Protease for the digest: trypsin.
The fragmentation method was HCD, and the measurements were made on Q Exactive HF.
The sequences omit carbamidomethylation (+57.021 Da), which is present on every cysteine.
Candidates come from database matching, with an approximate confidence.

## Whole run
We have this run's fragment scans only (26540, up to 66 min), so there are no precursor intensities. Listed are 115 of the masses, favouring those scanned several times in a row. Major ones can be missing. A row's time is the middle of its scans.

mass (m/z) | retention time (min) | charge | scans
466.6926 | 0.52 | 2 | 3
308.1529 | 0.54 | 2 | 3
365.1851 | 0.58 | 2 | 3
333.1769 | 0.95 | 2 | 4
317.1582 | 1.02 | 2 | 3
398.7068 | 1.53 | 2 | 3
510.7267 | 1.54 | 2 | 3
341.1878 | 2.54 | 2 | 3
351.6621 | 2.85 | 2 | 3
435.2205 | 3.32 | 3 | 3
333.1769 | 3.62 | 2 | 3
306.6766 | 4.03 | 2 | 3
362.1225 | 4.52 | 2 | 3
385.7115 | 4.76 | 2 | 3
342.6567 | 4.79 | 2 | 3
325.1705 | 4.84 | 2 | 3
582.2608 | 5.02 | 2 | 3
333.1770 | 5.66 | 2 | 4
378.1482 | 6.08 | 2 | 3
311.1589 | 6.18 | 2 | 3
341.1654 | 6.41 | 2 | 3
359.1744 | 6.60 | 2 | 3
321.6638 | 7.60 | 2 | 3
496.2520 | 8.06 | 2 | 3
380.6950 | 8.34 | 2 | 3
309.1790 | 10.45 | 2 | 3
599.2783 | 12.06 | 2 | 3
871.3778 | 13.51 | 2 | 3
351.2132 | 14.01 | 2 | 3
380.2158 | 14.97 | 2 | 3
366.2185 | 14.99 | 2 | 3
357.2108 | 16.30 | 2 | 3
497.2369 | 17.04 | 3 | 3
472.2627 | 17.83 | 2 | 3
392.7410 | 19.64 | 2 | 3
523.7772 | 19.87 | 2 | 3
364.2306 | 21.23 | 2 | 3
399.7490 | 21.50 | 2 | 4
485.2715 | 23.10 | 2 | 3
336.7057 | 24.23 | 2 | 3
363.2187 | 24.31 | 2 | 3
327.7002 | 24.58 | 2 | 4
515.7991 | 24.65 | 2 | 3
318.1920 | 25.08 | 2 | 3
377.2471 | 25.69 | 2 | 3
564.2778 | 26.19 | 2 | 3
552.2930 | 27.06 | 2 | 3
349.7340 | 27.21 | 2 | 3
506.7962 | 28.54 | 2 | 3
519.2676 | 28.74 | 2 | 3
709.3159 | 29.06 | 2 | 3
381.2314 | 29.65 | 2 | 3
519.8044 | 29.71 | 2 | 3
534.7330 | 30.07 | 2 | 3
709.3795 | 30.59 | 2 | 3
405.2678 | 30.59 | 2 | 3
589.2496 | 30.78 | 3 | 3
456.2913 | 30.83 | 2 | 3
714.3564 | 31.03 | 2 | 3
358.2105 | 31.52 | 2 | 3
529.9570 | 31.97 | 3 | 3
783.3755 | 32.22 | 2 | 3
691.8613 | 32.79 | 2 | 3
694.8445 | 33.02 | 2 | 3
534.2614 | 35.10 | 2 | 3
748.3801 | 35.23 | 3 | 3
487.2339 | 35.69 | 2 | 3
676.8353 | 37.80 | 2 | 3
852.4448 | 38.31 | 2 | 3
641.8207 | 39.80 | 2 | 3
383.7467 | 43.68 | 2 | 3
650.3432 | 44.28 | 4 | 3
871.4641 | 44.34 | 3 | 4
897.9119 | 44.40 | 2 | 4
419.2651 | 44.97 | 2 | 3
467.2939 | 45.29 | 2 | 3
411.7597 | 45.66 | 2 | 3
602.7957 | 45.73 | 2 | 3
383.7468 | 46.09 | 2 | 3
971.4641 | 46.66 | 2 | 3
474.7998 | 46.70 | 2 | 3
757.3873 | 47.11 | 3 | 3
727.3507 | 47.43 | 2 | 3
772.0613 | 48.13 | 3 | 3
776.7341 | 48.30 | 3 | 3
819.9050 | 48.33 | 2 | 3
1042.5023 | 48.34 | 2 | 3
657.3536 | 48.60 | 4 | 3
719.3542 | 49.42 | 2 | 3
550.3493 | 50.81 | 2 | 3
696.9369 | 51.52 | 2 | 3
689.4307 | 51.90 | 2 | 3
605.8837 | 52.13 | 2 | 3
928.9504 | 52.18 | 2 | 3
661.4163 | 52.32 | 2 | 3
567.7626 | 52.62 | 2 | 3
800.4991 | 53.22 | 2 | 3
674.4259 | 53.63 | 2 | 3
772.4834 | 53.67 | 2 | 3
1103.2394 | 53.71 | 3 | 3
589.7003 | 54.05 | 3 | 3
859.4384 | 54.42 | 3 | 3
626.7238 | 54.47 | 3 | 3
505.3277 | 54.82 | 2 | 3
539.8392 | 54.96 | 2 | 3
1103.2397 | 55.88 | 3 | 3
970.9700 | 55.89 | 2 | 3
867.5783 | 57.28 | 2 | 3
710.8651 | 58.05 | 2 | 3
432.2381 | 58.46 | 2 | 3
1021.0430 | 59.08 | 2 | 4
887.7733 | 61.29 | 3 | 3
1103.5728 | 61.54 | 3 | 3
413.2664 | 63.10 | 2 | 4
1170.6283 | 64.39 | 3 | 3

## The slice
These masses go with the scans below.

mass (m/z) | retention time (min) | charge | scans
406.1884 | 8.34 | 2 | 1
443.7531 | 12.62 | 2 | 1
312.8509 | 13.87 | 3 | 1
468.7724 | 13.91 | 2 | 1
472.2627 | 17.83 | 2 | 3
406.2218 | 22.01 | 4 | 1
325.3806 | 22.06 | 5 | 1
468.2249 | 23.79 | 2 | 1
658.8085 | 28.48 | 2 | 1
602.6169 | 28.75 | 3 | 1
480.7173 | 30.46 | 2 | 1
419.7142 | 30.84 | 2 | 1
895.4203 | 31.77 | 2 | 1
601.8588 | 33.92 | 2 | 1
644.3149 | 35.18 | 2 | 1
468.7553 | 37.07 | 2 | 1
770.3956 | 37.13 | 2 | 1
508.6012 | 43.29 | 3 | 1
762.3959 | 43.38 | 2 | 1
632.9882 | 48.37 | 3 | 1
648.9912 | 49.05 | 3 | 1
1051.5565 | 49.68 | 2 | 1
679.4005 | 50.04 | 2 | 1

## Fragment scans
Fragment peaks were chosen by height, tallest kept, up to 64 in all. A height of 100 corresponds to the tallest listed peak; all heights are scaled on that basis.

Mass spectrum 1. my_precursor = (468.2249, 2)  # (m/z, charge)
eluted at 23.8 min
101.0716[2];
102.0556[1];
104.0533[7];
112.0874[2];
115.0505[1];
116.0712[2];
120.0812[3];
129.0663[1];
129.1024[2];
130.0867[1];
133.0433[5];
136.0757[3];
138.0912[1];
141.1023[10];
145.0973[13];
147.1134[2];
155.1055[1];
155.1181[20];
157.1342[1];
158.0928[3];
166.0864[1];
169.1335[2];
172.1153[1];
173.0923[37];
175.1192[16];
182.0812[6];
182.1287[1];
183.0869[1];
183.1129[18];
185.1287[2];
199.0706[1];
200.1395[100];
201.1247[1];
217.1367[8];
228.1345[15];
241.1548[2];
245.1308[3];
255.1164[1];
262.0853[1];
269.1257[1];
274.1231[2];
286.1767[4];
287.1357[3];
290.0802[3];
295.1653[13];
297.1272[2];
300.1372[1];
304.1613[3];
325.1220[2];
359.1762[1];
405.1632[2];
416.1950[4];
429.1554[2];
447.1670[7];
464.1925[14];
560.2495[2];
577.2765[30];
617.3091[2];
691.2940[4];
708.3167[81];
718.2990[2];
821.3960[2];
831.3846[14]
Labelled peaks:
200.1395	a_2+
708.3167	y_5+
577.2765	y_4+
175.1192	y_1+
228.1345	b_2+
464.1925	y_3+
217.1367	IM-CO internal
447.1670	y_3-NH3+
104.0533	immonium M
133.0433	immonium C(cam)
691.2940	y_5-NH3+
290.0802	CE internal
158.0928	y_1-NH3+
287.1357	y_2-NH3+
304.1613	y_2+
245.1308	IM internal
405.1632	MLC internal
112.0874	immonium R-NH3
560.2495	y_4-NH3+
821.3960	y_6+
274.1231	LC internal
262.0853	CE-CO internal
359.1762	b_3+
102.0556	immonium E
Best match: NIMLCER (99%)

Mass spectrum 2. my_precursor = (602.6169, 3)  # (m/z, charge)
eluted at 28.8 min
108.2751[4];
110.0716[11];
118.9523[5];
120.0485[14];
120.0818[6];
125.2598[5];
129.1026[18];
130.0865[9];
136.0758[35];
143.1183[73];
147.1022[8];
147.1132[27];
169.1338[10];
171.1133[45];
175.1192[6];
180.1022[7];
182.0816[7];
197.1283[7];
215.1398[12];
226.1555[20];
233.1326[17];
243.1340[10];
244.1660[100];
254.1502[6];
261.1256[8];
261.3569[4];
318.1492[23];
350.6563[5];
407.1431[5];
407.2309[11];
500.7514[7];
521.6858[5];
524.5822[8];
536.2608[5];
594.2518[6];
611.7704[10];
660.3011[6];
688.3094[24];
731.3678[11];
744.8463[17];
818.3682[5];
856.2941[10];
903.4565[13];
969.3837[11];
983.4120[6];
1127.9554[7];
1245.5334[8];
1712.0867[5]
Labelled peaks:
244.1660	y_2+
143.1183	a_2+
171.1133	b_2+
136.0758	immonium Y
147.1132	y_1+
688.3094	y_12++
318.1492	b_3+
226.1555	y_2-H2O+
129.1026	y_1-H2O+
233.1326	LM[Oxidation]-CO internal
744.8463	y_13++
110.0716	immonium H
407.2309	y_3+
731.3678	y_6-H2O+
130.0865	y_1-NH3+
261.1256	LM[Oxidation] internal
500.7514	y_8++
254.1502	b_3-CH4SO+
818.3682	y_14++
536.2608	y_9++
Best match: GLM[Oxidation]LGSCAHNNDIYPK (99%)

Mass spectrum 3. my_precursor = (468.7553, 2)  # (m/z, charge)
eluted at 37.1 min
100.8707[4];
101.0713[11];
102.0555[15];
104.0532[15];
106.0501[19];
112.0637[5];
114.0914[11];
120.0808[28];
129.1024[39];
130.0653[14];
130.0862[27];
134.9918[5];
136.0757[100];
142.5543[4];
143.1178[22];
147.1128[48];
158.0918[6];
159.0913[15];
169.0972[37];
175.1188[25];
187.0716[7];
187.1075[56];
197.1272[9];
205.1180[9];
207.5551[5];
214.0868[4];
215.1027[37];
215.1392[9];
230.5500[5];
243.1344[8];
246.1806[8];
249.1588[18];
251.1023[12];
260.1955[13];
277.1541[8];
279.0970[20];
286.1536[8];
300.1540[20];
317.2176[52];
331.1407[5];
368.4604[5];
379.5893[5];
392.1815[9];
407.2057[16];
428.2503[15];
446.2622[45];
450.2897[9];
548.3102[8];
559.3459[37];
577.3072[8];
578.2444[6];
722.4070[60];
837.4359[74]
Labelled peaks:
136.0757	immonium Y
837.4359	y_7+
722.4070	y_6+
187.1075	a_2+
317.2176	y_3+
147.1128	y_1+
446.2622	y_4+
129.1024	y_1-H2O+
215.1027	b_2+
559.3459	y_5+
130.0862	y_1-NH3+
279.0970	DY internal
300.1540	LEG internal
249.1588	YL-CO internal
102.0555	immonium E
428.2503	y_4-H2O+
260.1955	y_2+
251.1023	DY-CO internal
392.1815	DYL internal
215.1392	LE-CO internal
277.1541	YL internal
243.1344	LE internal
187.0716	EG internal
Best match: VDYLEGLK (99%)

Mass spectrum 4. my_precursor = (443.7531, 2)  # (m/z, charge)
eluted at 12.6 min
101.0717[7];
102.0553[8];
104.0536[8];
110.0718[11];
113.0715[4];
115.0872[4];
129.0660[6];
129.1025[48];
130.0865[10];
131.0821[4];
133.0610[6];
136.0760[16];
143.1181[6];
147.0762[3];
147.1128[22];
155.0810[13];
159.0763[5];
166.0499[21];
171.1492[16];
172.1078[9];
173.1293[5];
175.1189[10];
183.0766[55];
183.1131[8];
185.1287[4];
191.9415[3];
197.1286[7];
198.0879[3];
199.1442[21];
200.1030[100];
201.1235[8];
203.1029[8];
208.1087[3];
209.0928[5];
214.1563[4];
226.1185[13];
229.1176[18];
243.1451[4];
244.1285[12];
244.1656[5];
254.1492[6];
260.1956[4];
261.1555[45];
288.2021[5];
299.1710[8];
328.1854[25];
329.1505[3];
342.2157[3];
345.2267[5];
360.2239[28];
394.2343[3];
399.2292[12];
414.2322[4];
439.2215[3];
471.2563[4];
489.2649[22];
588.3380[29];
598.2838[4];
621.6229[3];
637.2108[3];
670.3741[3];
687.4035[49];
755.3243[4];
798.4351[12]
Labelled peaks:
200.1030	b_2+
183.0766	b_2-NH3+
687.4035	y_6+
129.1025	y_1-H2O+
261.1555	y_2+
588.3380	y_5+
360.2239	y_3+
328.1854	VVE internal
147.1128	y_1+
489.2649	y_4+
199.1442	VV internal
229.1176	VE internal
171.1492	VV-CO internal
244.1285	y_2-NH3+
399.2292	y_7-H2O++
798.4351	y_7-NH3+
130.0865	y_1-NH3+
172.1078	a_2+
102.0553	immonium E
201.1235	VE-CO internal
299.1710	b_3+
101.0717	immonium Q
471.2563	y_4-H2O+
243.1451	y_2-H2O+
342.2157	y_3-H2O+
670.3741	y_6-NH3+
Best match: AQVVEVNK (99%)

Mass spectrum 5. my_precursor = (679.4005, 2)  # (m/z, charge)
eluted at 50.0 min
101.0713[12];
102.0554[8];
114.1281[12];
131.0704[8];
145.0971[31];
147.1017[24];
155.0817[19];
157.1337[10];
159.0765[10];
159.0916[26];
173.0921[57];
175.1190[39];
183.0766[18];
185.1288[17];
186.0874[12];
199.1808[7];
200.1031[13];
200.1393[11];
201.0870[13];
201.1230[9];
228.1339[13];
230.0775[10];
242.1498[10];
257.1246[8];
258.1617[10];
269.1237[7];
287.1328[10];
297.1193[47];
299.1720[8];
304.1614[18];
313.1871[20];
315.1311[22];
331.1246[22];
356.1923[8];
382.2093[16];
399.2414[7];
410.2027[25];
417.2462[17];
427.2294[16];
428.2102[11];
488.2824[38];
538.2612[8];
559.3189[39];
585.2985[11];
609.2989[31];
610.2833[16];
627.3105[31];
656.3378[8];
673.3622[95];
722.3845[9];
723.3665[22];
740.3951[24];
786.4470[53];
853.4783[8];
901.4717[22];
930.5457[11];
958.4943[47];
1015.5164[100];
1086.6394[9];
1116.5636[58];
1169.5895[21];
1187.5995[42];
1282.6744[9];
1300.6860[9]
Labelled peaks:
173.0921	b_2+
145.0971	a_2+
155.0817	b_2-H2O+
930.5457	y_8+
1086.6394	y_10+
102.0554	immonium E
Best match: TAVGVVDLIITEK (40%)

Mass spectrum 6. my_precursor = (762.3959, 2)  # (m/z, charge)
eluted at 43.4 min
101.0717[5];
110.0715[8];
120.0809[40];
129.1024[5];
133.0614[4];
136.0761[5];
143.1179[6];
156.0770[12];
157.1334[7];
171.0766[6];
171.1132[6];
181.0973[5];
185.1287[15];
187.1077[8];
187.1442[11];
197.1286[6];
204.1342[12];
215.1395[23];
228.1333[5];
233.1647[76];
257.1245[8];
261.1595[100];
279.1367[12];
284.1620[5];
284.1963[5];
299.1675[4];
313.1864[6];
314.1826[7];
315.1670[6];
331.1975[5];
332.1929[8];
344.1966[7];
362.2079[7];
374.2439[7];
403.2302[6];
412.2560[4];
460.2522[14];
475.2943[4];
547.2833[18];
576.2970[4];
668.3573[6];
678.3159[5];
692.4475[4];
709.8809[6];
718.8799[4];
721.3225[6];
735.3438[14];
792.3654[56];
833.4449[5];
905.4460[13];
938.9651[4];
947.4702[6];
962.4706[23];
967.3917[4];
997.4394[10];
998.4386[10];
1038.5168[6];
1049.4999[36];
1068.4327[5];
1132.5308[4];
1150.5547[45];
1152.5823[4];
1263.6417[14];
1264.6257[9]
Labelled peaks:
261.1595	b_2+
233.1647	a_2+
792.3654	y_9+
1150.5547	y_13+
120.0809	immonium F
1049.4999	y_12+
962.4706	y_11+
215.1395	IT internal
547.2833	y_6+
1263.6417	y_14+
460.2522	y_5+
735.3438	y_8+
905.4460	y_10+
204.1342	y_2+
187.1442	IT-CO internal
257.1245	GAQ internal
332.1929	y_3+
187.1077	y_2-NH3+
344.1966	FIT-H2O internal
362.2079	FIT internal
314.1826	y_3-H2O+
374.2439	b_3+
171.1132	GL internal
315.1670	y_3-NH3+
143.1179	GL-CO internal
197.1286	IT-H2O internal
403.2302	y_4+
129.1024	y_1-H2O+
101.0717	immonium Q
678.3159	y_7+
228.1333	GLG internal
475.2943	b_4+
1132.5308	y_13-H2O+
Best match: LFITSGLGGMSGAQGK (99%)

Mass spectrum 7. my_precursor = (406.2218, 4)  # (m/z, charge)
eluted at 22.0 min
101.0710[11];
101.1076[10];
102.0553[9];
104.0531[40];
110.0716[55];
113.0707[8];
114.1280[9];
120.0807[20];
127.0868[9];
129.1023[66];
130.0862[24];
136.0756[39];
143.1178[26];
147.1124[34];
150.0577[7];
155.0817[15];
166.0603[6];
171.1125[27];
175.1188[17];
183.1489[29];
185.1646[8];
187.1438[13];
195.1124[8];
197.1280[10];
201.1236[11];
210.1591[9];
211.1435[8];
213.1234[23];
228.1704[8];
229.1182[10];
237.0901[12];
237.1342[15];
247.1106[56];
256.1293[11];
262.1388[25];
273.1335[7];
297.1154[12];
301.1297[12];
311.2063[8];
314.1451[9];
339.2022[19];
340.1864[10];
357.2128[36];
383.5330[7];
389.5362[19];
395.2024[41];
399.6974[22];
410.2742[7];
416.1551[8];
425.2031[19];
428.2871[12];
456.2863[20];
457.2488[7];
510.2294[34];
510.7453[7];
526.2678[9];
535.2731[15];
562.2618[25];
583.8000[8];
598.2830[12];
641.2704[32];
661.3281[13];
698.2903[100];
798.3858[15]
Labelled peaks:
129.1023	y_1-H2O+
110.0716	immonium H
136.0756	immonium Y
357.2128	b_3+
147.1124	y_1+
562.2618	y_4+
262.1388	y_2+
130.0862	y_1-NH3+
399.6974	y_6++
389.5362	y_10+++
425.2031	y_3+
339.2022	b_3-H2O+
798.3858	y_6+
535.2731	y_9++
661.3281	y_5+
256.1293	PGT internal
101.1076	a_1+
340.1864	b_3-NH3+
526.2678	y_9-H2O++
102.0553	immonium E
210.1591	b_2-H2O+
583.8000	y_10++
211.1435	b_2-NH3+
416.1551	HYD internal
228.1704	b_2+
Best match: KVEVPGTIHVHYDK (99%)

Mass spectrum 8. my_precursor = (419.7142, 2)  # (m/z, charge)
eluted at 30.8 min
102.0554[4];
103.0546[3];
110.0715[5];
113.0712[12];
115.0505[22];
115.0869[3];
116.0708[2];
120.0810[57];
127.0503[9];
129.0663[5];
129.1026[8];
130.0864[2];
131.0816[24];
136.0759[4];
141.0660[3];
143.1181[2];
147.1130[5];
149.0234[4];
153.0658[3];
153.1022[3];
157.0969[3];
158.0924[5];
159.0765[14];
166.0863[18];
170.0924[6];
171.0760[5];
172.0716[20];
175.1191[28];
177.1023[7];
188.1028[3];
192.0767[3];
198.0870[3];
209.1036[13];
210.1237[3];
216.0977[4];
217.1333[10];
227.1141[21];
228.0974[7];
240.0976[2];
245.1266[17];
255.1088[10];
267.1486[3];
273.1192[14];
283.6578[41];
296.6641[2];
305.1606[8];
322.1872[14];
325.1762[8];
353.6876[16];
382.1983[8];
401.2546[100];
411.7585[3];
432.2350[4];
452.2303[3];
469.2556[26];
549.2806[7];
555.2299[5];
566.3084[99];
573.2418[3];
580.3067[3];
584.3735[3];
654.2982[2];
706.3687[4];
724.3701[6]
Labelled peaks:
566.3084	y_4+
120.0810	immonium F
283.6578	y_4++
175.1191	y_1+
469.2556	y_3+
131.0816	GT-CO internal
115.0505	b_2+
172.0716	b_3+
245.1266	a_4+
353.6876	y_6-H2O++
322.1872	y_2+
273.1192	b_4+
159.0765	GT internal
255.1088	b_4-H2O+
305.1606	y_2-NH3+
382.1983	y_7-H2O++
325.1762	y_5-H2O++
549.2806	y_4-NH3+
158.0924	y_1-NH3+
216.0977	GGT internal
706.3687	y_6-H2O+
198.0870	GGT-H2O internal
141.0660	GT-H2O internal
452.2303	y_3-NH3+
Best match: GGGTPFFR (99%)

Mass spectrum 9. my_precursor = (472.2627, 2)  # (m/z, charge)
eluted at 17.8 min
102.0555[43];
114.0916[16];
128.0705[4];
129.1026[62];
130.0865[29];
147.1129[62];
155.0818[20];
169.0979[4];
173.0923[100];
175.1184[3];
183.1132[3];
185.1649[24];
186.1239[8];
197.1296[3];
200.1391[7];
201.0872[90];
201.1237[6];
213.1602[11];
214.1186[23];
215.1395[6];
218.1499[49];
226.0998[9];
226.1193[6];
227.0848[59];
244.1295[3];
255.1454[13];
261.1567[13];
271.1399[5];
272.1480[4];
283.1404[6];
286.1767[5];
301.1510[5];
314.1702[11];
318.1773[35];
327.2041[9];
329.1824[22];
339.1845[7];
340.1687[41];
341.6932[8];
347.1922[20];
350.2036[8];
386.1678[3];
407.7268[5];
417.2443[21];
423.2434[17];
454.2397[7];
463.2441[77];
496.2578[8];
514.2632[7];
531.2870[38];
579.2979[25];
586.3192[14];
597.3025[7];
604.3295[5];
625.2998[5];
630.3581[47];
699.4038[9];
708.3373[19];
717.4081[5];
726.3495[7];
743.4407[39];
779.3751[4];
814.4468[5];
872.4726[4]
Labelled peaks:
173.0923	a_2+
201.0872	b_2+
129.1026	y_1-H2O+
147.1129	y_1+
630.3581	y_6+
102.0555	immonium E
743.4407	y_7+
531.2870	y_5+
318.1773	y_3+
130.0865	y_1-NH3+
185.1649	IV-CO internal
214.1186	VN internal
417.2443	y_4+
261.1567	y_2+
213.1602	IV internal
314.1702	b_3+
327.2041	IVN internal
186.1239	VN-CO internal
514.2632	y_5-NH3+
301.1510	y_3-NH3+
286.1767	a_3+
271.1399	NVG internal
872.4726	y_8+
244.1295	y_2-NH3+
Best match: AEIVNVGNK (99%)

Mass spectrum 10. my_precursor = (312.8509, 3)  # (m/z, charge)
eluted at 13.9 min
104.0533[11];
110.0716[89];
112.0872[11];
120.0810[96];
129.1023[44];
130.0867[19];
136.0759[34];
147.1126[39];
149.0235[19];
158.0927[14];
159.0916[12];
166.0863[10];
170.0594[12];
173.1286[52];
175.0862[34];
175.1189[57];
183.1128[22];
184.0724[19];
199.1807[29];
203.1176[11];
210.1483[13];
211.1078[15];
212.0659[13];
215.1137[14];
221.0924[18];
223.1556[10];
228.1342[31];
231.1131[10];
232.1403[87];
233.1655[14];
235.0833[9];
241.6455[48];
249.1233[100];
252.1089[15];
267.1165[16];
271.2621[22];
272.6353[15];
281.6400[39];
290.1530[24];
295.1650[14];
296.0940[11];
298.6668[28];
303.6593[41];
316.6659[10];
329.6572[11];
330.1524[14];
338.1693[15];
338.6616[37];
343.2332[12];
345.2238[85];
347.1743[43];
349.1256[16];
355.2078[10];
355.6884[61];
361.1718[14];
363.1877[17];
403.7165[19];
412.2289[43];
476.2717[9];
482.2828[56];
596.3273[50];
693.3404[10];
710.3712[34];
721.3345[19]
Labelled peaks:
110.0716	immonium H
232.1403	y_2+
345.2238	y_3+
355.6884	y_6++
175.1189	y_1+
482.2828	y_4+
596.3273	y_5+
241.6455	y_4++
347.1743	y_6-NH3++
412.2289	y_7++
710.3712	y_6+
228.1342	LN internal
199.1807	a_2+
298.6668	y_5++
290.1530	y_5-NH3++
403.7165	y_7-NH3++
252.1089	NH internal
158.0927	y_1-NH3+
215.1137	y_2-NH3+
112.0872	immonium R-NH3
693.3404	y_6-NH3+
Best match: ILNNHIGR (99%)

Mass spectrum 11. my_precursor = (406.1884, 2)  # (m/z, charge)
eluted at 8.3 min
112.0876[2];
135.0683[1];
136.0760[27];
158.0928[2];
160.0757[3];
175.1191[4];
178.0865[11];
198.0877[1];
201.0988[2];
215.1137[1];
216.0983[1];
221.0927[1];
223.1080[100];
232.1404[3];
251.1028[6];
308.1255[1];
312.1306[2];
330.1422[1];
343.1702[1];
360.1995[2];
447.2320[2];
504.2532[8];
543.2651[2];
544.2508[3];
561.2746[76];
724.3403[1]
Labelled peaks:
223.1080	a_2+
561.2746	y_6+
136.0760	immonium Y
504.2532	y_5+
251.1028	b_2+
175.1191	y_1+
544.2508	y_6-NH3+
232.1404	y_2+
543.2651	y_6-H2O+
158.0928	y_1-NH3+
360.1995	y_3+
447.2320	y_4+
112.0876	immonium R-NH3
221.0927	YG internal
215.1137	y_2-NH3+
216.0983	SQ internal
724.3403	y_7+
330.1422	GGSQ internal
308.1255	b_3+
198.0877	SQ-H2O internal
343.1702	y_3-NH3+
Best match: SYGGSQGR (99%)

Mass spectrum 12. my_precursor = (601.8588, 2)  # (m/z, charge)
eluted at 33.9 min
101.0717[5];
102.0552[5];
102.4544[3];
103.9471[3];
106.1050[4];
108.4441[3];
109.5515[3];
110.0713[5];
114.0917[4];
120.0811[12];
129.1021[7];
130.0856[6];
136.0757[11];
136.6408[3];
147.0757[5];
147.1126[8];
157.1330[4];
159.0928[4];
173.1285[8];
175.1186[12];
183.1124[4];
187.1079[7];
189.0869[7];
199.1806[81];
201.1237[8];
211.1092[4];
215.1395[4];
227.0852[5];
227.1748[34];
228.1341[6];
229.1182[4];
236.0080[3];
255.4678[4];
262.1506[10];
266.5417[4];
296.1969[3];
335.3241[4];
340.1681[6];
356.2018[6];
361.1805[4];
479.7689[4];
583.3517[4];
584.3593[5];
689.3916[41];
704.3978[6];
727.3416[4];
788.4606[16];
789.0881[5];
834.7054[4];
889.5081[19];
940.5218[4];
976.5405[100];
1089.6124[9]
Labelled peaks:
976.5405	y_9+
199.1806	a_2+
689.3916	y_6+
227.1748	b_2+
889.5081	y_8+
788.4606	y_7+
175.1186	y_1+
262.1506	y_2+
201.1237	IS internal
173.1285	IS-CO internal
187.1079	VS internal
189.0869	ST internal
228.1341	QV internal
101.0717	immonium Q
479.7689	y_9-H2O++
183.1124	IS-H2O internal
296.1969	b_3-H2O+
Best match: IISTVSQVISR (99%)

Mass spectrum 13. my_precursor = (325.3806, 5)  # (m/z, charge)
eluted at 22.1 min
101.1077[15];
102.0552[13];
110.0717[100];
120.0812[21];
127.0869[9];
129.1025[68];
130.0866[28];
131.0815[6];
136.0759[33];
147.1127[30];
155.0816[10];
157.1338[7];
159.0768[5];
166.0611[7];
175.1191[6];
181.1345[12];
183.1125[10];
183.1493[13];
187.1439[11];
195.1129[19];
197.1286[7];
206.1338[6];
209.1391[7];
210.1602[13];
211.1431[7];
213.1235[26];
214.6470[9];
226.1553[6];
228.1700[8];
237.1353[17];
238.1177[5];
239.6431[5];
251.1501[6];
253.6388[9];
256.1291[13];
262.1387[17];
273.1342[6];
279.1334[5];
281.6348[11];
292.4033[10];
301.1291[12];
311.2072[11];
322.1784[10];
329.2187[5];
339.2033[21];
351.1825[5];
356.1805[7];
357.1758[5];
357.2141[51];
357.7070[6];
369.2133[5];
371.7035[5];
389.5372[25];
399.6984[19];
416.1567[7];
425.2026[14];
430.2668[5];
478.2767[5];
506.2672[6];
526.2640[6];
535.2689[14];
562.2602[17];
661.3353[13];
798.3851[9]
Labelled peaks:
110.0717	immonium H
129.1025	y_1-H2O+
357.2141	b_3+
136.0759	immonium Y
147.1127	y_1+
130.0866	y_1-NH3+
389.5372	y_10+++
339.2033	b_3-H2O+
399.6984	y_6++
262.1387	y_2+
562.2602	y_4+
237.1353	HV internal
101.1077	a_1+
535.2689	y_9++
425.2026	y_3+
102.0552	immonium E
661.3353	y_5+
256.1291	PGT internal
210.1602	b_2-H2O+
301.1291	HY internal
281.6348	y_4++
155.0816	PG internal
127.0869	PG-CO internal
798.3851	y_6+
228.1700	b_2+
209.1391	HV-CO internal
416.1567	HYD internal
197.1286	VP internal
211.1431	b_2-NH3+
526.2640	y_9-H2O++
251.1501	IH internal
273.1342	HY-CO internal
131.0815	GT-CO internal
369.2133	PGTI internal
238.1177	PGT-H2O internal
159.0768	GT internal
329.2187	a_3+
Best match: KVEVPGTIHVHYDK with an M+1 precursor (99%)

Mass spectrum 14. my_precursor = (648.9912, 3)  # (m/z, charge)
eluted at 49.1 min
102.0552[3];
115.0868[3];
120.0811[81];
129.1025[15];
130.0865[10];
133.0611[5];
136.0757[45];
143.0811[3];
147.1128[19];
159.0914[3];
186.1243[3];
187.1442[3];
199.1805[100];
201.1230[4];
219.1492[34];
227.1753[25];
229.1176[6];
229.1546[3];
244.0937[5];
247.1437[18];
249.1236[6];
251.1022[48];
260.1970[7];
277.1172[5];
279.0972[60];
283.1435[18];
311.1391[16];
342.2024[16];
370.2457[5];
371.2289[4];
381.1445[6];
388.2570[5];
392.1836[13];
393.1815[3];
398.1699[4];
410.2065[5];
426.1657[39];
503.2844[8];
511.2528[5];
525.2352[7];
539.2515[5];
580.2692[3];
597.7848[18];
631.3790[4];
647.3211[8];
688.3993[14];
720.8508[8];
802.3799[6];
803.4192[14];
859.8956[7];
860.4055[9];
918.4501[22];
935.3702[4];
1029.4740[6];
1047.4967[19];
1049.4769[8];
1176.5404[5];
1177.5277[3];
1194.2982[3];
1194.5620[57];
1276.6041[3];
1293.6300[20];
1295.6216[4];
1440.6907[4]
Labelled peaks:
199.1805	a_2+
120.0811	immonium F
279.0972	DY internal
1194.5620	y_10+
251.1022	DY-CO internal
136.0757	immonium Y
426.1657	DYF internal
219.1492	FV-CO internal
227.1753	b_2+
918.4501	y_8+
1293.6300	y_11+
1047.4967	y_9+
147.1128	y_1+
597.7848	y_10++
283.1435	YF-CO internal
247.1437	FV internal
311.1391	YF internal
342.2024	b_3+
129.1025	y_1-H2O+
803.4192	y_7+
688.3993	y_6+
392.1836	LDY internal
130.0865	y_1-NH3+
647.3211	y_11++
720.8508	y_12++
503.2844	y_4+
525.2352	DYFV internal
260.1970	y_2+
859.8956	y_14++
802.3799	y_13++
1029.4740	y_9-H2O+
229.1176	LD internal
249.1236	FE-CO internal
277.1172	FE internal
388.2570	y_3+
410.2065	YFV internal
370.2457	y_3-H2O+
1176.5404	y_10-H2O+
539.2515	LDYF internal
244.0937	DQ internal
1440.6907	y_12+
631.3790	y_5+
371.2289	y_3-NH3+
201.1230	LD-CO internal
186.1243	GK internal
102.0552	immonium E
1177.5277	y_10-NH3+
1276.6041	y_11-NH3+
Best match: ILDYFVFEDDGKDQIK (99%)

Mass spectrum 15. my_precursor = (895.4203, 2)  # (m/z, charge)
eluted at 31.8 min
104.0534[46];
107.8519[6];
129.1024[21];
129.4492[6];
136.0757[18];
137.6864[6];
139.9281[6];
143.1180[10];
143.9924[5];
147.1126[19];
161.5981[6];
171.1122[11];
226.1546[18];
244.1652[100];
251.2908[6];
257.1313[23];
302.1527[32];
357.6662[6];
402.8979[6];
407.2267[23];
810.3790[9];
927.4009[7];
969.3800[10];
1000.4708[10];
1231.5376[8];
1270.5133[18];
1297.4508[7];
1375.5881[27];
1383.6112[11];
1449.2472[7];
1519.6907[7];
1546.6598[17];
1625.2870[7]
Relative to scan 2, this peptide measures about 16.00 Da lighter. Recurring here: that scan's b_2+, y_1+, y_2+ and y_3+. Moved by the same mass, divided by the ion's charge: that scan's b_3+ to 302.1527, y_14++ to 810.3790.
Labelled peaks:
244.1652	y_2+
104.0534	immonium M
302.1527	b_3+
1375.5881	y_12+
407.2267	y_3+
129.1024	y_1-H2O+
147.1126	y_1+
136.0757	immonium Y
226.1546	y_2-H2O+
1270.5133	b_12+
1546.6598	b_14+
1383.6112	b_13+
171.1122	b_2+
1000.4708	y_8+
143.1180	a_2+
810.3790	y_14++
1231.5376	y_10+
927.4009	b_9+
Best match: GLMLGSCAHNNDIYPK (99%)

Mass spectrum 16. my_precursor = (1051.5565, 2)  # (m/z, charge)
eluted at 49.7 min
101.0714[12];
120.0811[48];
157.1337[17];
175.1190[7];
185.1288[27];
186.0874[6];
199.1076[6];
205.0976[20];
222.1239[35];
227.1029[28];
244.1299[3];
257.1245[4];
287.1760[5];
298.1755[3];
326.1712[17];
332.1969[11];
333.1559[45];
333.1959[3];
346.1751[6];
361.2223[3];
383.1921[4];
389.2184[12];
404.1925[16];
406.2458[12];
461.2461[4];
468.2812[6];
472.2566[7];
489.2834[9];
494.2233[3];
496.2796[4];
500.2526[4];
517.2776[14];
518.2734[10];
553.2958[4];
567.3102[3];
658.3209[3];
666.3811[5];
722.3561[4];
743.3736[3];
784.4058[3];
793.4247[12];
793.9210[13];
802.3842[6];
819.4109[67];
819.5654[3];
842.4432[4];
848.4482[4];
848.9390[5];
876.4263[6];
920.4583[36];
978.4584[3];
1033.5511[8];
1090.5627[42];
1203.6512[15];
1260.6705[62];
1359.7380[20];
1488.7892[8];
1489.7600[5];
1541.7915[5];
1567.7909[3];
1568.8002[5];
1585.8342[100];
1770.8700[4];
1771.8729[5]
Labelled peaks:
1585.8342	y_16+
819.4109	y_8+
1260.6705	y_13+
120.0811	immonium F
333.1559	FGQ internal
1090.5627	y_11+
920.4583	y_9+
227.1029	PE internal
185.1288	b_2+
1359.7380	y_14+
205.0976	FG internal
157.1337	a_2+
326.1712	PEV internal
1203.6512	y_12+
517.2776	b_5+
793.9210	y_16++ isotope
101.0714	immonium Q
389.2184	b_4+
793.4247	y_16++
332.1969	b_3+
518.2734	y_5+
489.2834	a_5+
1033.5511	y_10+
1488.7892	y_15+
175.1190	y_1+
186.0874	GQ internal
802.3842	y_8-NH3+
199.1076	TP internal
1568.8002	y_16-NH3+
848.9390	y_17-NH3++
842.4432	b_8+
383.1921	PEVG internal
722.3561	y_7+
553.2958	PEVGLG internal
461.2461	y_4+
500.2526	b_5-NH3+
496.2796	PEVGL internal
848.4482	y_17-H2O++
361.2223	a_4+
743.3736	b_7+
Best match: AIFGQPEVGLGITPGFGGTQR (99%)

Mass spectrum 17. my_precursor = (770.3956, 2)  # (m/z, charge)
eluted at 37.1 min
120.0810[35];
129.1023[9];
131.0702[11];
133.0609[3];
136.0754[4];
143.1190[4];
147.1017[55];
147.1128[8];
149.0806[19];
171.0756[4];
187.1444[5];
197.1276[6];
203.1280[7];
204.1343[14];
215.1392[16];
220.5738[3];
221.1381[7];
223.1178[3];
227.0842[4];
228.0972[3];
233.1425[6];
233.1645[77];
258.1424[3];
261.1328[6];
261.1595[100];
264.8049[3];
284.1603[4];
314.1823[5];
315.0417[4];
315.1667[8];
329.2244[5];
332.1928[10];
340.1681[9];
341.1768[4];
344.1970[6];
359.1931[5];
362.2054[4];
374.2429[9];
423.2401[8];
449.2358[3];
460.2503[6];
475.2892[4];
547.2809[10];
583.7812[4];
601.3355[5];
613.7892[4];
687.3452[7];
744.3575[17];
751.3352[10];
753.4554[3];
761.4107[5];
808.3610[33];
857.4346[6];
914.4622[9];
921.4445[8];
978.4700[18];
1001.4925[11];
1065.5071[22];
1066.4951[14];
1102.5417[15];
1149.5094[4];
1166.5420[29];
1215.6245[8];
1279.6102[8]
Against scan 6, the neutral mass is about 16.00 Da heavier. The peaks in common include scan 6's b_2+, b_3+, b_4+, y_2+, y_3+, y_5+ and y_6+. Moved by the same mass: that scan's y_8+ to 751.3352, y_9+ to 808.3610, y_10+ to 921.4445, y_11+ to 978.4700, y_12+ to 1065.5071.
Labelled peaks:
261.1595	b_2+
233.1645	a_2+
120.0810	immonium F
808.3610	y_9+
1166.5420	y_13+
1065.5071	y_12+
978.4700	y_11+
744.3575	y_9-CH4SO+
215.1392	IT internal
1102.5417	y_13-CH4SO+
204.1343	y_2+
751.3352	y_8+
547.2809	y_6+
332.1928	y_3+
914.4622	y_11-CH4SO+
374.2429	b_3+
129.1023	y_1-H2O+
1215.6245	y_14-CH4SO+
921.4445	y_10+
147.1128	y_1+
315.1667	y_3-NH3+
687.3452	y_8-CH4SO+
197.1276	IT-H2O internal
344.1970	FIT-H2O internal
460.2503	y_5+
601.3355	b_6-H2O+
314.1823	y_3-H2O+
359.1931	ITSG internal
187.1444	IT-CO internal
362.2054	FIT internal
583.7812	y_13++
475.2892	b_4+
1149.5094	y_13-NH3+
258.1424	SGL internal
449.2358	FITS internal
Best match: LFITSGLGGM[Oxidation]SGAQGK (99%)

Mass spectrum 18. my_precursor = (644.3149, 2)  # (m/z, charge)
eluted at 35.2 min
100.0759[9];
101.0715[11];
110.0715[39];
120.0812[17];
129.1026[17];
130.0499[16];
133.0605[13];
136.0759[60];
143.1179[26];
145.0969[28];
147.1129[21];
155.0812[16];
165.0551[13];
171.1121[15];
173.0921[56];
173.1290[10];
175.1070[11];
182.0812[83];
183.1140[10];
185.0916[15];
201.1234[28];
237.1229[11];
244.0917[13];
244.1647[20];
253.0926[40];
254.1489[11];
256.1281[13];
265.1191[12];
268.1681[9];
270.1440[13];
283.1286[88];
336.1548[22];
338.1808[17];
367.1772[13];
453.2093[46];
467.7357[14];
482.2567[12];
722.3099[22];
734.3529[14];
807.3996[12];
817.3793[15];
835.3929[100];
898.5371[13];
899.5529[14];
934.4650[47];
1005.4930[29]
Labelled peaks:
835.3929	b_8+
283.1286	y_2+
182.0812	y_1+
136.0759	immonium Y
173.0921	AT internal
934.4650	b_9+
453.2093	b_4+
253.0926	HD internal
110.0715	immonium H
1005.4930	b_10+
145.0969	AT-CO internal
201.1234	b_2+
143.1179	GL-CO internal
336.1548	y_3-H2O+
722.3099	b_7+
338.1808	b_3+
155.0812	AT-H2O internal
171.1121	GL internal
817.3793	b_8-H2O+
467.7357	b_9++
265.1191	y_2-H2O+
807.3996	a_8+
173.1290	a_2+
183.1140	b_2-H2O+
Best match: SLHDPDGLVATY (99%)

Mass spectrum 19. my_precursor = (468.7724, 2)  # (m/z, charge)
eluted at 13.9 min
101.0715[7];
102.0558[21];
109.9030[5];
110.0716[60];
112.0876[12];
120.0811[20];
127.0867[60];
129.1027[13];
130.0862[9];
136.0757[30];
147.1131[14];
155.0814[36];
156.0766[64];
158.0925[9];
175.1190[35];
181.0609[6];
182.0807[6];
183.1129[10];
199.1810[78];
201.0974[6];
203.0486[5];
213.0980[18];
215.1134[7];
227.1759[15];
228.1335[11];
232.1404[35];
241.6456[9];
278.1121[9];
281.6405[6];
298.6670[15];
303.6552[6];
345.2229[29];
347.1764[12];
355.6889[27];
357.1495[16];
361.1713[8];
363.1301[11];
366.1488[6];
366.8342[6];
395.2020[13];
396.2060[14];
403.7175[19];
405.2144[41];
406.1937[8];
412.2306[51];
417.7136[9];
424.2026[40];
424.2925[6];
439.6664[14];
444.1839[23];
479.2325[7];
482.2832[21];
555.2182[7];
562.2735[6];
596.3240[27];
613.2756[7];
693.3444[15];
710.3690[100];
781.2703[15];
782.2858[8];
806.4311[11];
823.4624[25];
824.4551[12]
The same neutral mass as scan 10, at another charge and at about the same time. The peaks in common include scan 10's y_3+, y_4+, y_4++, y_5+, y_5++, y_6+, y_6++ and y_7++.
Labelled peaks:
710.3690	y_6+
199.1810	a_2+
110.0716	immonium H
412.2306	y_7++
232.1404	y_2+
175.1190	y_1+
345.2229	y_3+
355.6889	y_6++
596.3240	y_5+
482.2832	y_4+
403.7175	y_7-NH3++
227.1759	b_2+
693.3444	y_6-NH3+
298.6670	y_5++
347.1764	y_6-NH3++
112.0876	immonium R-NH3
228.1335	LN internal
806.4311	y_7-NH3+
158.0925	y_1-NH3+
241.6456	y_4++
215.1134	y_2-NH3+
Best match: ILNNHIGR (99%)

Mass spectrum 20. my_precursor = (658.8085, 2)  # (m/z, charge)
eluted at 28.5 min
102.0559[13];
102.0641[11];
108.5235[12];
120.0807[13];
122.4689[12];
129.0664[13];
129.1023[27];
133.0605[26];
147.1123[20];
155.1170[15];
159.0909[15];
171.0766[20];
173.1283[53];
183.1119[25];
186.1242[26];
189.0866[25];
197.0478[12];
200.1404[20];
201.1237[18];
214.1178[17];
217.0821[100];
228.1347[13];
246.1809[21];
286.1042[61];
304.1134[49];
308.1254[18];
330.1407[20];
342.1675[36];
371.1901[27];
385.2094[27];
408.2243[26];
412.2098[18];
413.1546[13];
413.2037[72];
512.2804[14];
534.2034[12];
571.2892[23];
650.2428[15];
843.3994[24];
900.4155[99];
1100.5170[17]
Labelled peaks:
217.0821	b_2+
900.4155	y_8+
413.2037	y_7-H2O++
286.1042	b_3-H2O+
173.1283	SI-CO internal
304.1134	b_3+
129.1023	y_1-H2O+
408.2243	y_3+
189.0866	a_2+
183.1119	SI-H2O internal
843.3994	y_7+
571.2892	y_4+
330.1407	GSNA internal
147.1123	y_1+
201.1237	SI internal
120.0807	immonium F
Best match: TDSIGSNAYNFK (99%)

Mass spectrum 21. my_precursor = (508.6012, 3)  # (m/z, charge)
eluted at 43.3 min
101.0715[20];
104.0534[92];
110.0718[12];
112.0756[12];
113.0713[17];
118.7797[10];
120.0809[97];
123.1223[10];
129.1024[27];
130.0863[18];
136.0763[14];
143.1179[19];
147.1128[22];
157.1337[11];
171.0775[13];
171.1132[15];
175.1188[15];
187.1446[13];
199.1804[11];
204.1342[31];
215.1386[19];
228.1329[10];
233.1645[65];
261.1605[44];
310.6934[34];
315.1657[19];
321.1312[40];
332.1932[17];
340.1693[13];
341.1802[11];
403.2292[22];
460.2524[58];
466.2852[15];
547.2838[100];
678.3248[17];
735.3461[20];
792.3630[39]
Same neutral mass as scan 6, in a different charge state and at about the same time. Recurring here: scan 6's y_2+, y_3+, y_4+, y_5+, y_6+, y_7+, y_8+ and y_9+.
Labelled peaks:
547.2838	y_6+
120.0809	immonium F
104.0534	immonium M
233.1645	a_2+
460.2524	y_5+
261.1605	b_2+
792.3630	y_9+
204.1342	y_2+
129.1024	y_1-H2O+
403.2292	y_4+
147.1128	y_1+
101.0715	immonium Q
735.3461	y_8+
215.1386	IT internal
315.1657	y_3-NH3+
143.1179	GL-CO internal
130.0863	y_1-NH3+
678.3248	y_7+
332.1932	y_3+
171.1132	GL internal
187.1446	IT-CO internal
228.1329	GLG internal
Best match: LFITSGLGGMSGAQGK (99%)

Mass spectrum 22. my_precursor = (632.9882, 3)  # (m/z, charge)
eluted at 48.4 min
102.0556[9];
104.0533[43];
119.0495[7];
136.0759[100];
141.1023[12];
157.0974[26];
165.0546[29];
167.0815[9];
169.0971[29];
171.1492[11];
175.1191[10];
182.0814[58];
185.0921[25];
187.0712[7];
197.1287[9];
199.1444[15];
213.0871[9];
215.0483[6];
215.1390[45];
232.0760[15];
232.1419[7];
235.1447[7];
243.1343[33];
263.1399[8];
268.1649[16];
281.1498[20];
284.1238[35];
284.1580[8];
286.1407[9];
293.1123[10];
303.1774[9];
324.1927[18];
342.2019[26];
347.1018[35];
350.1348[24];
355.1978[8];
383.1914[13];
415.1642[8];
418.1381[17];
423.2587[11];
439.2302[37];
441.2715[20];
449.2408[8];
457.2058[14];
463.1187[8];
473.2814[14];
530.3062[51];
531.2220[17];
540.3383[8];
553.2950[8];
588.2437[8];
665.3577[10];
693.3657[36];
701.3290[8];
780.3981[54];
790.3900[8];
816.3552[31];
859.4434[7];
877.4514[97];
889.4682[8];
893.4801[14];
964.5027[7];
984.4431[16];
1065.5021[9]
Labelled peaks:
136.0759	immonium Y
877.4514	y_9+
780.3981	y_8+
530.3062	y_6+
215.1390	a_2+
104.0533	immonium M
439.2302	y_9++
693.3657	y_7+
243.1343	b_2+
342.2019	b_3+
157.0974	PS-CO internal
185.0921	PS internal
350.1348	YEG internal
441.2715	b_4+
324.1927	b_3-H2O+
199.1444	VV internal
473.2814	y_5+
423.2587	b_4-H2O+
171.1492	VV-CO internal
175.1191	y_1+
293.1123	YE internal
167.0815	PS-H2O internal
102.0556	a_1+
303.1774	y_3+
1065.5021	y_11+
415.1642	EGMP internal
540.3383	b_5+
263.1399	VY internal
889.4682	b_8+
187.0712	EG internal
859.4434	y_9-H2O+
235.1447	VY-CO internal
232.1419	y_2+
Best match: EIVVVYEGMPSYGGLAGR (99%)

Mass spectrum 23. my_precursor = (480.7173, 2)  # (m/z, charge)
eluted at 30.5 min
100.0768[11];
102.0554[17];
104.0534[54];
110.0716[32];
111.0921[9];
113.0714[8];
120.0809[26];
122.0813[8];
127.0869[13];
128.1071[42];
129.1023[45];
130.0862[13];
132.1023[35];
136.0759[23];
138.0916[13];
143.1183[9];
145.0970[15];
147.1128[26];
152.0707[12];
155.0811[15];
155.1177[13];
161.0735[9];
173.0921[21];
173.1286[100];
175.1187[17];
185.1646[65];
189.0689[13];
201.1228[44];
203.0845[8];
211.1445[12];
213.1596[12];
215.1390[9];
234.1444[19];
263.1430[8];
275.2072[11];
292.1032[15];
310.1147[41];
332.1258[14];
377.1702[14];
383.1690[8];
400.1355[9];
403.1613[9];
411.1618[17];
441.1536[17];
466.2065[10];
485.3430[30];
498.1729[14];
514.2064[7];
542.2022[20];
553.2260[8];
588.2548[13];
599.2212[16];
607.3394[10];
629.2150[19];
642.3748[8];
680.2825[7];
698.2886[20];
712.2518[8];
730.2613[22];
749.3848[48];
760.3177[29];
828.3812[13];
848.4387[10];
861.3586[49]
Labelled peaks:
173.1286	a_2+
104.0534	immonium M
861.3586	y_8+
201.1228	b_2+
310.1147	GDH internal
132.1023	y_1+
110.0716	immonium H
760.3177	y_7+
698.2886	b_7+
411.1618	TGDH internal
441.1536	GDHM internal
588.2548	y_5+
263.1430	y_2+
680.2825	b_7-H2O+
Best match: VTGDHMGML (98%)

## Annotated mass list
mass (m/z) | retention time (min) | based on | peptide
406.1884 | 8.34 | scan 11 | SYGGSQGR
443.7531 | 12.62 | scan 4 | AQVVEVNK
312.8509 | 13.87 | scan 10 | ILNNHIGR
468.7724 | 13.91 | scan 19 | ILNNHIGR
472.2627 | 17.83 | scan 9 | AEIVNVGNK
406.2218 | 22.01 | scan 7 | KVEVPGTIHVHYDK
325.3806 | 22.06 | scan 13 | KVEVPGTIHVHYDK with an M+1 precursor
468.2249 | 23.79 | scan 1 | NIMLCER
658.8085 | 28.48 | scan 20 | TDSIGSNAYNFK
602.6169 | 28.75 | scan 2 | GLM[Oxidation]LGSCAHNNDIYPK
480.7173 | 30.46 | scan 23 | VTGDHMGML
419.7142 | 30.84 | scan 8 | GGGTPFFR
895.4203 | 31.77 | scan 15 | GLMLGSCAHNNDIYPK
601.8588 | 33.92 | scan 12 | IISTVSQVISR
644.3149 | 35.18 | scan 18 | SLHDPDGLVATY
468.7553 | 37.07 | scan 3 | VDYLEGLK
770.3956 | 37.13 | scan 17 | LFITSGLGGM[Oxidation]SGAQGK
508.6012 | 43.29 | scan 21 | LFITSGLGGMSGAQGK
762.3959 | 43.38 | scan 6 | LFITSGLGGMSGAQGK
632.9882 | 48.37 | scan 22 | EIVVVYEGMPSYGGLAGR
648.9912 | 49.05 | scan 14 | ILDYFVFEDDGKDQIK
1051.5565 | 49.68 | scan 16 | AIFGQPEVGLGITPGFGGTQR
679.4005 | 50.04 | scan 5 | TAVGVVDLIITEK (only a guess)